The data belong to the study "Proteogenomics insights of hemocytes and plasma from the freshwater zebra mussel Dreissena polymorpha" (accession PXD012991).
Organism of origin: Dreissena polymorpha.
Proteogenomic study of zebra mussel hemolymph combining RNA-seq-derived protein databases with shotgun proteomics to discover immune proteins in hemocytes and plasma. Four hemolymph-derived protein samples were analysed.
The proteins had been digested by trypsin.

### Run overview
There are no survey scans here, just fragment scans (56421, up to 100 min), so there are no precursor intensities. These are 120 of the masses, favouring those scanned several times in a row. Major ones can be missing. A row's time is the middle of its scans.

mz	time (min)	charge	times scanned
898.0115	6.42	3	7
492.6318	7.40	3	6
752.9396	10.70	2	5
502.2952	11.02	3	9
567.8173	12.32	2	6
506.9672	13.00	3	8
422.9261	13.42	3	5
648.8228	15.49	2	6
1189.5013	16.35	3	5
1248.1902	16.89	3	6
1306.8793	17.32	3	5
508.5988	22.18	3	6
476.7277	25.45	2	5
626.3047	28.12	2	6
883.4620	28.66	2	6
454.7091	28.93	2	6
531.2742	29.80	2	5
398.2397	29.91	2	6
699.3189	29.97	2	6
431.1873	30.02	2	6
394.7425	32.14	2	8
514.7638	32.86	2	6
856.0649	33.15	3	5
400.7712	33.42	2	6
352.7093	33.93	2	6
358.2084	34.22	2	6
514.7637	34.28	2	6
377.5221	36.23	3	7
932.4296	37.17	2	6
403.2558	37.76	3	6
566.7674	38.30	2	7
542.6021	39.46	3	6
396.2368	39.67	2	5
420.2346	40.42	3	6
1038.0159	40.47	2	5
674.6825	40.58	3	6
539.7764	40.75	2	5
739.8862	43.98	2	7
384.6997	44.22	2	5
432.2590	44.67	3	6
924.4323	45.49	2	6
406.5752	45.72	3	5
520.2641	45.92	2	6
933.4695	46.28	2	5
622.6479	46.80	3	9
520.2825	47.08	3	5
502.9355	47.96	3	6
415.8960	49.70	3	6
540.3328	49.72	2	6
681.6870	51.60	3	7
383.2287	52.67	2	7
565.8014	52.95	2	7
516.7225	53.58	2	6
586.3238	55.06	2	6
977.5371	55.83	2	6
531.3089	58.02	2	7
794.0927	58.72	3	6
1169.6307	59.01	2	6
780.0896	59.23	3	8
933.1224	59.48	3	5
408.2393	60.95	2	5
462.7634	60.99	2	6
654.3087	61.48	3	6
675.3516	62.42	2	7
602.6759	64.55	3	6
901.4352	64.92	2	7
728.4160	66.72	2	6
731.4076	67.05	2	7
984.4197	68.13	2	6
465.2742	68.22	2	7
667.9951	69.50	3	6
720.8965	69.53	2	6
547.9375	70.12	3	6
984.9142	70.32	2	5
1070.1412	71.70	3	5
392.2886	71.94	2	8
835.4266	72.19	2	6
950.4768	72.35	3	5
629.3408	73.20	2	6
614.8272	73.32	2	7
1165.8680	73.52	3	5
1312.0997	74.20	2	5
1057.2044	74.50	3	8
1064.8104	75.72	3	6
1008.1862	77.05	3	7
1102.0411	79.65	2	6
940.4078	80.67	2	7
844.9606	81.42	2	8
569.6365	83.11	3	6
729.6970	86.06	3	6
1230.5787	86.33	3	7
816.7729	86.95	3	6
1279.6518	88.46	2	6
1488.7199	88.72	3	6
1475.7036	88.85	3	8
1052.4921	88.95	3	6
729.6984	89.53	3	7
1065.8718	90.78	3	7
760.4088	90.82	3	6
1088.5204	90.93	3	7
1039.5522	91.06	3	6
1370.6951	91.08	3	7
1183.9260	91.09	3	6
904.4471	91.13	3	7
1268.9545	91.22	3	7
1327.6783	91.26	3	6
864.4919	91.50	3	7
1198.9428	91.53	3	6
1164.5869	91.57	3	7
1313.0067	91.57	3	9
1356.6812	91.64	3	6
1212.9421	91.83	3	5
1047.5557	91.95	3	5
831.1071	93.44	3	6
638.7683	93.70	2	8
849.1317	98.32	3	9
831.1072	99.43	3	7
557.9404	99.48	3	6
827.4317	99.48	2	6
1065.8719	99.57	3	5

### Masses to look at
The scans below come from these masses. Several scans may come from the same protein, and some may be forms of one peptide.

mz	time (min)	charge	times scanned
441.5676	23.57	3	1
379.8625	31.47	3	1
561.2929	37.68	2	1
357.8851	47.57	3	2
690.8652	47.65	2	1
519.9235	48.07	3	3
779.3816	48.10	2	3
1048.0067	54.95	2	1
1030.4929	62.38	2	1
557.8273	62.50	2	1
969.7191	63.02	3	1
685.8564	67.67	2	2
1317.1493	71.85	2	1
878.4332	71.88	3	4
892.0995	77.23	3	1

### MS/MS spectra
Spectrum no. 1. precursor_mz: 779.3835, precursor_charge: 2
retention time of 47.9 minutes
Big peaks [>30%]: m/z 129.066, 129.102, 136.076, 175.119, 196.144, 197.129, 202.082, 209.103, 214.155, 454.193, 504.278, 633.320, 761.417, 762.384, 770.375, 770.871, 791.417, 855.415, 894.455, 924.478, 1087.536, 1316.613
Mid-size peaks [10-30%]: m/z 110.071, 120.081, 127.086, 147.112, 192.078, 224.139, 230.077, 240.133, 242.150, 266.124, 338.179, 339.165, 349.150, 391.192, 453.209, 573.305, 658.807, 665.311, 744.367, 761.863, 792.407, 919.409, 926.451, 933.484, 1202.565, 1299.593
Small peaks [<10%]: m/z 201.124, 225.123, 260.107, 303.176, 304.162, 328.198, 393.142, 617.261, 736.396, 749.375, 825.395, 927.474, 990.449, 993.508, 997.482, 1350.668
ID: QINDYYKELSER
How sure: 99%
Other candidates: none in contention
From: Integrin beta (DPMN_058430, A0A9D4C1R3)
What each peak is:
770.871 → precursor-NH3++
1316.613 → y10+
136.076 → immonium Y
214.155 → a2+
924.478 → y7+
761.417 → y6+
770.375 → precursor-H2O++
1087.536 → y8+
454.193 → b4-NH3+
175.119 → y1+
633.320 → y5+
504.278 → y4+
202.082 → internal-ND-CO
391.192 → y3+
453.209 → b4-H2O+
1202.565 → y9+
230.077 → internal-ND
658.807 → y10++
224.139 → b2-H2O+
242.150 → b2+
339.165 → b3-NH3+
338.179 → b3-H2O+
1299.593 → y10-NH3+
225.123 → b2-NH3+
393.142 → internal-NDY
201.124 → internal-LS
304.162 → y2+
617.261 → b5-NH3+
328.198 → a3+

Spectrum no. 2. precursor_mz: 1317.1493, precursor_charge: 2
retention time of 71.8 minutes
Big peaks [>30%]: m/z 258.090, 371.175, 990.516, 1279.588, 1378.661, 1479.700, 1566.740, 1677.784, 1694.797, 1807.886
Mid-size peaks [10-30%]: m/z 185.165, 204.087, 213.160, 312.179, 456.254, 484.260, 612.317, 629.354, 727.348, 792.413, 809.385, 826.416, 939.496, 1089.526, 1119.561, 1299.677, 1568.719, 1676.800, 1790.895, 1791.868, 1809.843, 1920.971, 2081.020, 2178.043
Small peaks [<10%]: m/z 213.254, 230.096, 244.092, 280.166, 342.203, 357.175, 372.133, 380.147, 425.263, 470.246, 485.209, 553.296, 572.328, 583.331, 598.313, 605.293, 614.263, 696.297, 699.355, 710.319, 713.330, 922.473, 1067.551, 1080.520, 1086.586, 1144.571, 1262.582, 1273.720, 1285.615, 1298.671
ID: VLENPC[Carbamidomethyl]LIQSTVC[Carbamidomethyl]EPTYGFIHR
How sure: 99%
Other candidates: none in contention
From: Integrin beta (DPMN_058430, A0A9D4C1R3)
What each peak is:
990.516 → y8+
1694.797 → y14+
1566.740 → y13+
1279.588 → y10+
1807.886 → y15+
371.175 → internal-PC[Carbamidomethyl]L
1479.700 → y12+
1378.661 → y11+
1677.784 → y14-NH3+
258.090 → internal-PC[Carbamidomethyl]
629.354 → y5+
484.260 → internal-PC[Carbamidomethyl]LI
1119.561 → y9+
1089.526 → y18++
1920.971 → y16+
826.416 → b7+
939.496 → b8+
2178.043 → y18+
312.179 → y2+
213.160 → b2+
612.317 → internal-PC[Carbamidomethyl]LIQ
185.165 → a2+
809.385 → b7-NH3+
1676.800 → y14-H2O+
2081.020 → y17+
792.413 → y6+
425.263 → y3+
553.296 → b5+
696.297 → b6-NH3+
372.133 → internal-NPC[Carbamidomethyl]
713.330 → b6+
230.096 → internal-PC[Carbamidomethyl]-CO
922.473 → b8-NH3+
342.203 → b3+
244.092 → internal-EN
357.175 → internal-LEN
699.355 → internal-PC[Carbamidomethyl]LIQS
1067.551 → b9+
572.328 → y4+
1080.520 → y18-H2O++

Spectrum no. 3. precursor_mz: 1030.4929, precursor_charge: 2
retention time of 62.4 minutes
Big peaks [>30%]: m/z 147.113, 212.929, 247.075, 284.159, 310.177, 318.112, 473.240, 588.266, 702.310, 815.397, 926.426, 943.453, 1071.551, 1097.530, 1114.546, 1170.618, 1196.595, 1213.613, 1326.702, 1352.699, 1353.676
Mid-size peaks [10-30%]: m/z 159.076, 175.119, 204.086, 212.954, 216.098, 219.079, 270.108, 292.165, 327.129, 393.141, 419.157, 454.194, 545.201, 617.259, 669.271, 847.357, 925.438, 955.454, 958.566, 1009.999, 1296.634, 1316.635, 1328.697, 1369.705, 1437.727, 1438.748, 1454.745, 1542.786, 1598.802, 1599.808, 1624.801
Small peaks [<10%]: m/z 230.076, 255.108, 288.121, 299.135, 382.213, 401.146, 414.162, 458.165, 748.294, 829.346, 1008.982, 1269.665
ID: MDATGSQGVVK[Carbamyl]QINDYYK
How sure: 90%
Other candidates: none in contention
From: Integrin beta (DPMN_058430, A0A9D4C1R3)
What each peak is:
702.310 → y5+
247.075 → b2+
943.453 → y7+
815.397 → y6+
310.177 → y2+
318.112 → b3+
473.240 → y3+
926.426 → y7-NH3+
1196.595 → y9-NH3+
588.266 → y4+
1097.530 → y8-NH3+
1114.546 → y8+
147.113 → y1+
1213.613 → y9+
1369.705 → y11+
393.141 → internal-NDY
925.438 → y7-H2O+
216.098 → internal-SQ
292.165 → y2-H2O+
545.201 → b6-H2O+
419.157 → b4+
219.079 → a2+
270.108 → internal-DAT-H2O
159.076 → internal-TG
847.357 → b9+
1624.801 → y14-NH3+
230.076 → internal-ND
829.346 → b9-H2O+
288.121 → internal-DAT
748.294 → b8+
401.146 → b4-H2O+
458.165 → b5-H2O+

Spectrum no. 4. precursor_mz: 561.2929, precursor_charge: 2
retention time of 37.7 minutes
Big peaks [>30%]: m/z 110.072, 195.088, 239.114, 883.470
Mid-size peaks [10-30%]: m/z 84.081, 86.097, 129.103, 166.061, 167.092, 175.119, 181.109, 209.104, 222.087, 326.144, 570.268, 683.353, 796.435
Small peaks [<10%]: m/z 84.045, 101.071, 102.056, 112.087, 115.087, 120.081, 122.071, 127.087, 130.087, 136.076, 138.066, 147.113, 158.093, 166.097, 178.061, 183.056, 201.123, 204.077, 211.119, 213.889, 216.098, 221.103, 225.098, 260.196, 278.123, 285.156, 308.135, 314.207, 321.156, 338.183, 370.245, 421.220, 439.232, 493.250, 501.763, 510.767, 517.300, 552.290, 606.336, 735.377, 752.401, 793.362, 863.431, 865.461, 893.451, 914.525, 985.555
ID: THSLLMTYR
How sure: 99%
Other candidates: none in contention
From: Integrin beta (DPMN_058430, A0A9D4C1R3)
What each peak is:
883.470 → y7+
110.072 → immonium H
239.114 → b2+
796.435 → y6+
86.097 → immonium L/I
175.119 → y1+
683.353 → b6+
570.268 → y4+
326.144 → b3+
501.763 → y8-H2O++
211.119 → a2+
221.103 → b2-H2O+
225.098 → internal-HS
308.135 → b3-H2O+
865.461 → y7-H2O+
510.767 → y8++
439.232 → b4+
136.076 → immonium Y
552.290 → precursor-H2O++
314.207 → internal-SLL
321.156 → y2-NH3+
201.123 → internal-SL
338.183 → y2+
158.093 → y1-NH3+
112.087 → immonium R-NH3
421.220 → b4-H2O+
Likely co-fragmented peptide: HAGINIEQLK (2+), giving y1+ 147.113, b2+ 209.104, y2+ 260.196, b5+ 493.250, y4+ 517.300, b6+ 606.336, b7+ 735.377, b8+ 863.431, y8+ 914.525

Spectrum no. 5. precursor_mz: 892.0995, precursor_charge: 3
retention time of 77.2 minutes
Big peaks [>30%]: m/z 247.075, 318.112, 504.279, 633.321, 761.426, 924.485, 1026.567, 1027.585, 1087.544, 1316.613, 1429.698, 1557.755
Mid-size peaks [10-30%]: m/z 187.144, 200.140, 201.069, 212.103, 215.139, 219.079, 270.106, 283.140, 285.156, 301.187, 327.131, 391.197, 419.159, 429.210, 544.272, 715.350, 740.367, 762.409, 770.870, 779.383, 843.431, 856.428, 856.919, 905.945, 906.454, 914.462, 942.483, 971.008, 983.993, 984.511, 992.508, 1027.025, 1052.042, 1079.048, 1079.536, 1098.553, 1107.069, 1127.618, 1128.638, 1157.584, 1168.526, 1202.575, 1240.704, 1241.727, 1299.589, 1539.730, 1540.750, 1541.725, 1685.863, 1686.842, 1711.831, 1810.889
ID: no reliable match

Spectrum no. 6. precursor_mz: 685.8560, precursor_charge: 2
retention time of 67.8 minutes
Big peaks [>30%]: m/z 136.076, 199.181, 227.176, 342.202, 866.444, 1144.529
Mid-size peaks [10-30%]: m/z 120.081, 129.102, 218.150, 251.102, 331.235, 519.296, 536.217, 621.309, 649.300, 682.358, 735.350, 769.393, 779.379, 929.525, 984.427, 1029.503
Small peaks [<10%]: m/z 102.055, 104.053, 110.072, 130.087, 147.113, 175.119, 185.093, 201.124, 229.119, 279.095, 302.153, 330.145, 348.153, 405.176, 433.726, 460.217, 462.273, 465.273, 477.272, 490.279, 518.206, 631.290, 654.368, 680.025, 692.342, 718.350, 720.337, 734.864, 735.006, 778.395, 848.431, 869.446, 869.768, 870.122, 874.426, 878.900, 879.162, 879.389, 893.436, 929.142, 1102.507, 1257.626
ID: ILDYPSYGMLAK
How sure: 99%
Other candidates: none in contention
From: Integrin beta (DPMN_058430, A0A9D4C1R3)
What each peak is:
199.181 → a2+
866.444 → y8+
342.202 → b3+
227.176 → b2+
136.076 → immonium Y
1144.529 → y10+
1029.503 → y9+
519.296 → y5+
251.102 → internal-SY
769.393 → y7+
682.358 → y6+
129.102 → y1-H2O+
649.300 → internal-PSYGML
331.235 → y3+
536.217 → internal-PSYGM
218.150 → y2+
433.726 → y8++
848.431 → y8-H2O+
1257.626 → y11+
147.113 → y1+
229.119 → internal-LD
130.087 → y1-NH3+
330.145 → internal-YPS-H2O
462.273 → y4+
405.176 → internal-PSYG
302.153 → internal-GML
185.093 → internal-PS
104.053 → immonium M
201.124 → y2-NH3+
348.153 → internal-YPS
279.095 → internal-DY

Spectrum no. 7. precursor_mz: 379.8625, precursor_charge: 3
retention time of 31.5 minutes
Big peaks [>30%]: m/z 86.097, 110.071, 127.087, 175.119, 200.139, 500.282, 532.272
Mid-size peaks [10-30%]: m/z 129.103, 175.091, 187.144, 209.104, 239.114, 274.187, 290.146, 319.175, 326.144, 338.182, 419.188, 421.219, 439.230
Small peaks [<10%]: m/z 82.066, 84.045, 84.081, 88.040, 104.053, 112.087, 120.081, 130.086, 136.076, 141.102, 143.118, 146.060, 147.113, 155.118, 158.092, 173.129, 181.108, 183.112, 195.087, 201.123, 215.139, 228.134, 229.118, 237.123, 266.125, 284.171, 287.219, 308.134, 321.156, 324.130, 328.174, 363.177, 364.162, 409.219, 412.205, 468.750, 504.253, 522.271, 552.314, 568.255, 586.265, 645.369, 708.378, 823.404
Compared with scan 4, this peptide measures about 15.99 Da heavier. Recurring here: that scan's b2+, b3+, b4+, y1+ and y2+. Shifted by that mass: that scan's y4+ to 586.265.
ID: THSLLM[Oxidation]TYR
How sure: 99%
Other candidates: none in contention
From: Integrin beta (DPMN_058430, A0A9D4C1R3)
What each peak is:
86.097 → immonium L/I
175.119 → y1+
110.071 → immonium H
439.230 → b4+
239.114 → b2+
338.182 → y2+
421.219 → b4-H2O+
326.144 → b3+
104.053 → immonium M
308.134 → b3-H2O+
158.092 → y1-NH3+
136.076 → immonium Y
552.314 → b5+
586.265 → y4+
321.156 → y2-NH3+
112.087 → immonium R-NH3
568.255 → y4-H2O+

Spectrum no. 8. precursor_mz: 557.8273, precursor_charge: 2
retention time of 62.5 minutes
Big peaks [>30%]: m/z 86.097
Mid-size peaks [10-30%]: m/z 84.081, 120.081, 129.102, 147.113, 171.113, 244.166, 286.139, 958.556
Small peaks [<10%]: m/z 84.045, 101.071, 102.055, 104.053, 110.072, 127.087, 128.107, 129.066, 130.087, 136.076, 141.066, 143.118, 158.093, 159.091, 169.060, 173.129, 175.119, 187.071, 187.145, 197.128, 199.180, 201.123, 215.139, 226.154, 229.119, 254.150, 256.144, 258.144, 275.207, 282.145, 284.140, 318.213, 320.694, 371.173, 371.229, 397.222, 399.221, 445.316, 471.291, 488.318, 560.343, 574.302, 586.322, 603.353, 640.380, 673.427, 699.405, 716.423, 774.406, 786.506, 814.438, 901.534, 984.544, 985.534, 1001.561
ID: IGDLIDGLK[Carbamyl]K
How sure: 90%
Other candidates: none in contention
From: Integrin beta (DPMN_058430, A0A9D4C1R3)
What each peak is:
86.097 → immonium L/I
286.139 → b3+
129.102 → y1-H2O+
84.081 → immonium K-NH3
147.113 → y1+
171.113 → b2+
371.229 → a4+
984.544 → y9-NH3+
201.123 → internal-DL-CO
399.221 → b4+
318.213 → y2+
143.118 → a2+
130.087 → y1-NH3+
488.318 → y4+
586.322 → y5-NH3+
716.423 → y6+
699.405 → y6-NH3+
258.144 → a3+
471.291 → y4-NH3+
1001.561 → y9+
229.119 → internal-DL

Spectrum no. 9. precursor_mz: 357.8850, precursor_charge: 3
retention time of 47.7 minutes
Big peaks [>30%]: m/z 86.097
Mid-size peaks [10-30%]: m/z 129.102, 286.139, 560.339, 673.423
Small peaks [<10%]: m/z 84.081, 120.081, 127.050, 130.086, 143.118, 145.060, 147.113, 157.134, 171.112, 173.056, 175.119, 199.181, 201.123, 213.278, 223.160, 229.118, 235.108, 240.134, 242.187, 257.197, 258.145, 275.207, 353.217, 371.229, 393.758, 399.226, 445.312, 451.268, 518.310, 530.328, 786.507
Against scan 8, this peptide measures about 43.01 Da lighter. Shared peaks include that scan's b2+, b3+, b4+ and y1+. Shifted by that mass: scan 8's y2+ to 275.207, y4+ to 445.312, y6+ to 673.423.
ID: IGDLIDGLKK
How sure: 99%
Other candidates: none in contention
From: Integrin beta (DPMN_058430, A0A9D4C1R3)
What each peak is:
86.097 → immonium L/I
129.102 → y1-H2O+
286.139 → b3+
560.339 → y5+
673.423 → y6+
445.312 → y4+
201.123 → internal-DL-CO
84.081 → immonium K-NH3
275.207 → y2+
371.229 → a4+
147.113 → y1+
229.118 → internal-DL
399.226 → b4+
145.060 → internal-GD-CO
223.160 → y4++
130.086 → y1-NH3+
171.112 → b2+
143.118 → a2+
173.056 → internal-GD
451.268 → y8++
786.507 → y7+
258.145 → a3+
257.197 → y2-H2O+
393.758 → y7++
242.187 → internal-LK

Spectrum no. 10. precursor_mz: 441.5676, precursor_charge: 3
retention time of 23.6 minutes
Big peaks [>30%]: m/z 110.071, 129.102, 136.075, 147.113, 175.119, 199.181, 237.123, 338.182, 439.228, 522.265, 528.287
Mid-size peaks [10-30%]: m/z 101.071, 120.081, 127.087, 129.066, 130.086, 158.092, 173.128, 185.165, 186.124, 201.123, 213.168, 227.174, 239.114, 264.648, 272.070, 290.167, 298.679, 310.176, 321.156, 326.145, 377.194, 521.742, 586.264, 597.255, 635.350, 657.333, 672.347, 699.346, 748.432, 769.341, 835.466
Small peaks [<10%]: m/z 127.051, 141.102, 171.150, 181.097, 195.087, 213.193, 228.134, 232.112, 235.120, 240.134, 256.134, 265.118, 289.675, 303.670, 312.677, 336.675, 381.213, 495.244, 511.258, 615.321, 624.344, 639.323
Compared with scan 7, the neutral mass is about 185.12 Da heavier. Recurring here: that scan's y1+, y2+ and y4+. Moved by the same mass: scan 7's b3+ to 511.258 (b5+ here), b4+ to 624.344 (b6+ here).
ID: GKTHSLLM[Oxidation]TYR
How sure: 99%
Other candidates: none in contention
From: Integrin beta (DPMN_058430, A0A9D4C1R3)
What each peak is:
136.075 → immonium Y
338.182 → y2+
522.265 → y4-CH4SO+
175.119 → y1+
439.228 → y3+
110.071 → immonium H
586.264 → y4+
635.350 → y5-CH4SO+
835.466 → y7-CH4SO+
748.432 → y6-CH4SO+
321.156 → y2-NH3+
158.092 → y1-NH3+
186.124 → b2+
326.145 → internal-THS
699.346 → y5+
624.344 → b6+
256.134 → b5++
511.258 → b5+
312.677 → b6++
303.670 → b6-H2O++

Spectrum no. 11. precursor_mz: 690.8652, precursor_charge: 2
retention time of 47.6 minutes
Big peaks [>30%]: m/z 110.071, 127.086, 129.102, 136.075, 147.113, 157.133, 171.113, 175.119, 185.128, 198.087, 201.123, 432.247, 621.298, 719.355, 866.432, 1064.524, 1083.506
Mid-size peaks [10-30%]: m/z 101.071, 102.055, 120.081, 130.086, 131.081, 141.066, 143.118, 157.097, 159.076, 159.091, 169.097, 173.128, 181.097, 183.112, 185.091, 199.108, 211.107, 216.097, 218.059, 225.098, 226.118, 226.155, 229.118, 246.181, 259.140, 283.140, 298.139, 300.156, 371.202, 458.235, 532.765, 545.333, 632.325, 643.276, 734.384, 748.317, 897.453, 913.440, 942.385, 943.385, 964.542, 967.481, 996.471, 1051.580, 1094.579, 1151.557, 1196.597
ID: AIIGEYIYSHSK
How sure: 99%
Other candidates: none in contention
From: Integrin beta (DPMN_058430, A0A9D4C1R3)
What each peak is:
129.102 → y1-H2O+
157.133 → a2+
136.075 → immonium Y
185.128 → b2+
1083.506 → y9+
110.071 → immonium H
147.113 → y1+
621.298 → y5+
1196.597 → y10+
130.086 → y1-NH3+
897.453 → y7+
371.202 → y3+
734.384 → y6+
458.235 → y4+
300.156 → internal-IGE
102.055 → immonium E

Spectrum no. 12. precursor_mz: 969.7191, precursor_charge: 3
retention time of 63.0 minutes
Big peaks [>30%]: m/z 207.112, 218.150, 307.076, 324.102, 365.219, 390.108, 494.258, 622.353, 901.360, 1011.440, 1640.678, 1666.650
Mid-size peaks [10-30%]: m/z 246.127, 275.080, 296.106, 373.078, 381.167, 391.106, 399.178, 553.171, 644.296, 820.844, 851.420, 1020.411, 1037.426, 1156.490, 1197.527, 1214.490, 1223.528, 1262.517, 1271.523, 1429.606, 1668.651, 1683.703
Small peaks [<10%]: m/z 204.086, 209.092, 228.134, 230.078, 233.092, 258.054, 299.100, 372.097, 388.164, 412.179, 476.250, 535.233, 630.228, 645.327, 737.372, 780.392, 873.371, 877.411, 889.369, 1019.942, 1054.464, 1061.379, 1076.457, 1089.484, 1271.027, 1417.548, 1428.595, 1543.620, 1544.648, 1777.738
ID: none found

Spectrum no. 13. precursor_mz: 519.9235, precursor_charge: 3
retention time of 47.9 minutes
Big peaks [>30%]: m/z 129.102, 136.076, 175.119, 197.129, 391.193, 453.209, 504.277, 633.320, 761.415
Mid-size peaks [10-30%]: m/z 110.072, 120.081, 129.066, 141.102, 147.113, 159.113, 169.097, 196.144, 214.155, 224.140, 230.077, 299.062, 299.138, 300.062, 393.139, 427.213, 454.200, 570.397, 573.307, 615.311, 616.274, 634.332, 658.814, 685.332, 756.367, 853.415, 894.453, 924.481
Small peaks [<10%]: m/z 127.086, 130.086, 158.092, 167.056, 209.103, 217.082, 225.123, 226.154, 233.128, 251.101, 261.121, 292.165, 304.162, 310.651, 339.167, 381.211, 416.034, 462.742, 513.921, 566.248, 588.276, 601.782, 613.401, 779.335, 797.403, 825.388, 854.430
Same neutral mass as scan 1, in a different charge state and at about the same time. Shared peaks include scan 1's y1+, y2+, y3+, y4+, y5+, y6+, y7+ and y10++.
ID: QINDYYKELSER
How sure: 99%
Other candidates: none in contention
From: Integrin beta (DPMN_058430, A0A9D4C1R3)
What each peak is:
136.076 → immonium Y
633.320 → y5+
504.277 → y4+
761.415 → y6+
175.119 → y1+
391.193 → y3+
453.209 → b4-H2O+
924.481 → y7+
230.077 → internal-ND
616.274 → b5-H2O+
214.155 → a2+
224.140 → b2-H2O+
658.814 → y10++
393.139 → internal-NDY
454.200 → b4-NH3+
615.311 → y5-H2O+
381.211 → y6++
779.335 → b6-H2O+
158.092 → y1-NH3+
304.162 → y2+
217.082 → internal-SE
513.921 → precursor-H2O+++
225.123 → b2-NH3+
339.167 → b3-NH3+
462.742 → y7++
292.165 → internal-YK
601.782 → y9++

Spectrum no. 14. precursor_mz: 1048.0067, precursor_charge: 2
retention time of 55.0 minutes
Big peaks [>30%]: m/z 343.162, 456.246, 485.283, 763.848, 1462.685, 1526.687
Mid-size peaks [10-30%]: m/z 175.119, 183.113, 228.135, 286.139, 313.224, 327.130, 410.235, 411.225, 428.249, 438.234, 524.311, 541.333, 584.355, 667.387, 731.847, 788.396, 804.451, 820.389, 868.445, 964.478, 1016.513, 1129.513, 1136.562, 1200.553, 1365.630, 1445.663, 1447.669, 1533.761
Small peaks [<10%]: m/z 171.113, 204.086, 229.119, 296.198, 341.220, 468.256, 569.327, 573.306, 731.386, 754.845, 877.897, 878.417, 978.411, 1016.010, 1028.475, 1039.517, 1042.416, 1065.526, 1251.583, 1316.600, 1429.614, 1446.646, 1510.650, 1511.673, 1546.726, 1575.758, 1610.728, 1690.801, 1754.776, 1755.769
ID: LGGIDLPNDATC[Carbamidomethyl]HM[Oxidation]VPNVR
How sure: 99%
Other candidates: none in contention
From: Integrin beta (DPMN_058430, A0A9D4C1R3)
What each peak is:
1462.685 → y13-CH4SO+
485.283 → y4+
1526.687 → y13+
456.246 → b5+
763.848 → y13++
343.162 → internal-GGID
731.847 → y13-CH4SO++
175.119 → y1+
1136.562 → y10-CH4SO+
313.224 → a4+
584.355 → y5+
428.249 → a5+
1016.513 → precursor-CH4SO++ iso1
228.135 → b3+
868.445 → y7+
541.333 → a6+
1200.553 → y10+
820.389 → y14++
438.234 → b5-H2O+
1129.513 → y9+
327.130 → internal-PND
804.451 → y7-CH4SO+
964.478 → y8-CH4SO+
286.139 → internal-GID
1365.630 → y12-CH4SO+
1447.669 → b14-CH4SO+
667.387 → y6-CH4SO+
1016.010 → precursor-CH4SO++
1690.801 → y15-CH4SO+
1429.614 → y12+
569.327 → b6+
1065.526 → y9-CH4SO+
1546.726 → b15-CH4SO+
1610.728 → b15+
1028.475 → y8+
468.256 → y4-NH3+
1251.583 → y11-CH4SO+
229.119 → internal-ID
1511.673 → b14+
171.113 → b2+
878.417 → b9-NH3+
1755.769 → y15+ iso1
731.386 → y6+
1754.776 → y15+
754.845 → y13-H2O++
341.220 → b4+
877.897 → y15++

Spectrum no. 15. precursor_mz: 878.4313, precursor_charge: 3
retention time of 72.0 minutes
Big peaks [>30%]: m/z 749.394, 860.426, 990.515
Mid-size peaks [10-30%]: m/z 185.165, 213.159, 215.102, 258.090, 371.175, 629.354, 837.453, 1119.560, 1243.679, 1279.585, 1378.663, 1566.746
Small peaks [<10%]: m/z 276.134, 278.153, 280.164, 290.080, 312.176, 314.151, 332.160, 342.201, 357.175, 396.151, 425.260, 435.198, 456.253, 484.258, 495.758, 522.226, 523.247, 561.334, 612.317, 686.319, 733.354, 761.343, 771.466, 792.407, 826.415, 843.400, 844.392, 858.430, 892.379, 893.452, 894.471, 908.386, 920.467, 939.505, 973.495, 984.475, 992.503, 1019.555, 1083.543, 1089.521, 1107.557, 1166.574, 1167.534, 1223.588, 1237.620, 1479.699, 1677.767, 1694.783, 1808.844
Same neutral mass as scan 2, in a different charge state and at about the same time. Shared peaks include scan 2's y8+, y9+, y10+, y11+, y12+, y13+, y14+ and y18++.
ID: VLENPC[Carbamidomethyl]LIQSTVC[Carbamidomethyl]EPTYGFIHR
How sure: 99%
Other candidates: none in contention
From: Integrin beta (DPMN_058430, A0A9D4C1R3)
What each peak is:
990.515 → y8+
1279.585 → y10+
185.165 → a2+
371.175 → internal-PC[Carbamidomethyl]L
213.159 → b2+
258.090 → internal-PC[Carbamidomethyl]
629.354 → y5+
1566.746 → y13+
1119.560 → y9+
1378.663 → y11+
1694.783 → y14+
792.407 → y6+
826.415 → b7+
1089.521 → y18++
1479.699 → y12+
484.258 → internal-PC[Carbamidomethyl]LI
312.176 → y2+
893.452 → y7+
495.758 → y8++
342.201 → b3+
278.153 → y4-NH3++
1677.767 → y14-NH3+
456.253 → b4+
425.260 → y3+
939.505 → b8+
612.317 → y5-NH3+
357.175 → internal-LEN
290.080 → internal-C[Carbamidomethyl]E
973.495 → y8-NH3+
1237.620 → b11-H2O+

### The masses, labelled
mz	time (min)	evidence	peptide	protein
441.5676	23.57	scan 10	GKTHSLLM[Oxidation]TYR	Integrin beta (A0A9D4C1R3)
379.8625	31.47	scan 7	THSLLM[Oxidation]TYR	Integrin beta (A0A9D4C1R3)
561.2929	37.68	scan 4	THSLLMTYR	Integrin beta (A0A9D4C1R3)
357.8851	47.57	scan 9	IGDLIDGLKK	Integrin beta (A0A9D4C1R3)
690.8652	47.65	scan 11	AIIGEYIYSHSK	Integrin beta (A0A9D4C1R3)
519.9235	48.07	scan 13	QINDYYKELSER	Integrin beta (A0A9D4C1R3)
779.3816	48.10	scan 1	QINDYYKELSER	Integrin beta (A0A9D4C1R3)
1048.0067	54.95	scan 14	LGGIDLPNDATC[Carbamidomethyl]HM[Oxidation]VPNVR	Integrin beta (A0A9D4C1R3)
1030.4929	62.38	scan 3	MDATGSQGVVK[Carbamyl]QINDYYK	Integrin beta (A0A9D4C1R3)
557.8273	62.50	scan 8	IGDLIDGLK[Carbamyl]K	Integrin beta (A0A9D4C1R3)
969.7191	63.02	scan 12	unlabelled	-
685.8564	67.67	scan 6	ILDYPSYGMLAK	Integrin beta (A0A9D4C1R3)
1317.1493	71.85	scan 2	VLENPC[Carbamidomethyl]LIQSTVC[Carbamidomethyl]EPTYGFIHR	Integrin beta (A0A9D4C1R3)
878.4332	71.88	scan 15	VLENPC[Carbamidomethyl]LIQSTVC[Carbamidomethyl]EPTYGFIHR	Integrin beta (A0A9D4C1R3)
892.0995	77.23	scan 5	unlabelled	-

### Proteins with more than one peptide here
- Scans 1, 2, 3, 4, 6, 7, 8, 9, 10, 11, 13, 14 and 15: 9 peptides of Integrin beta (DPMN_058430, A0A9D4C1R3). These scans cover residues 107-117, 147-156, 184-205, 274-292, 296-319 and 355-377 of its 519 residues.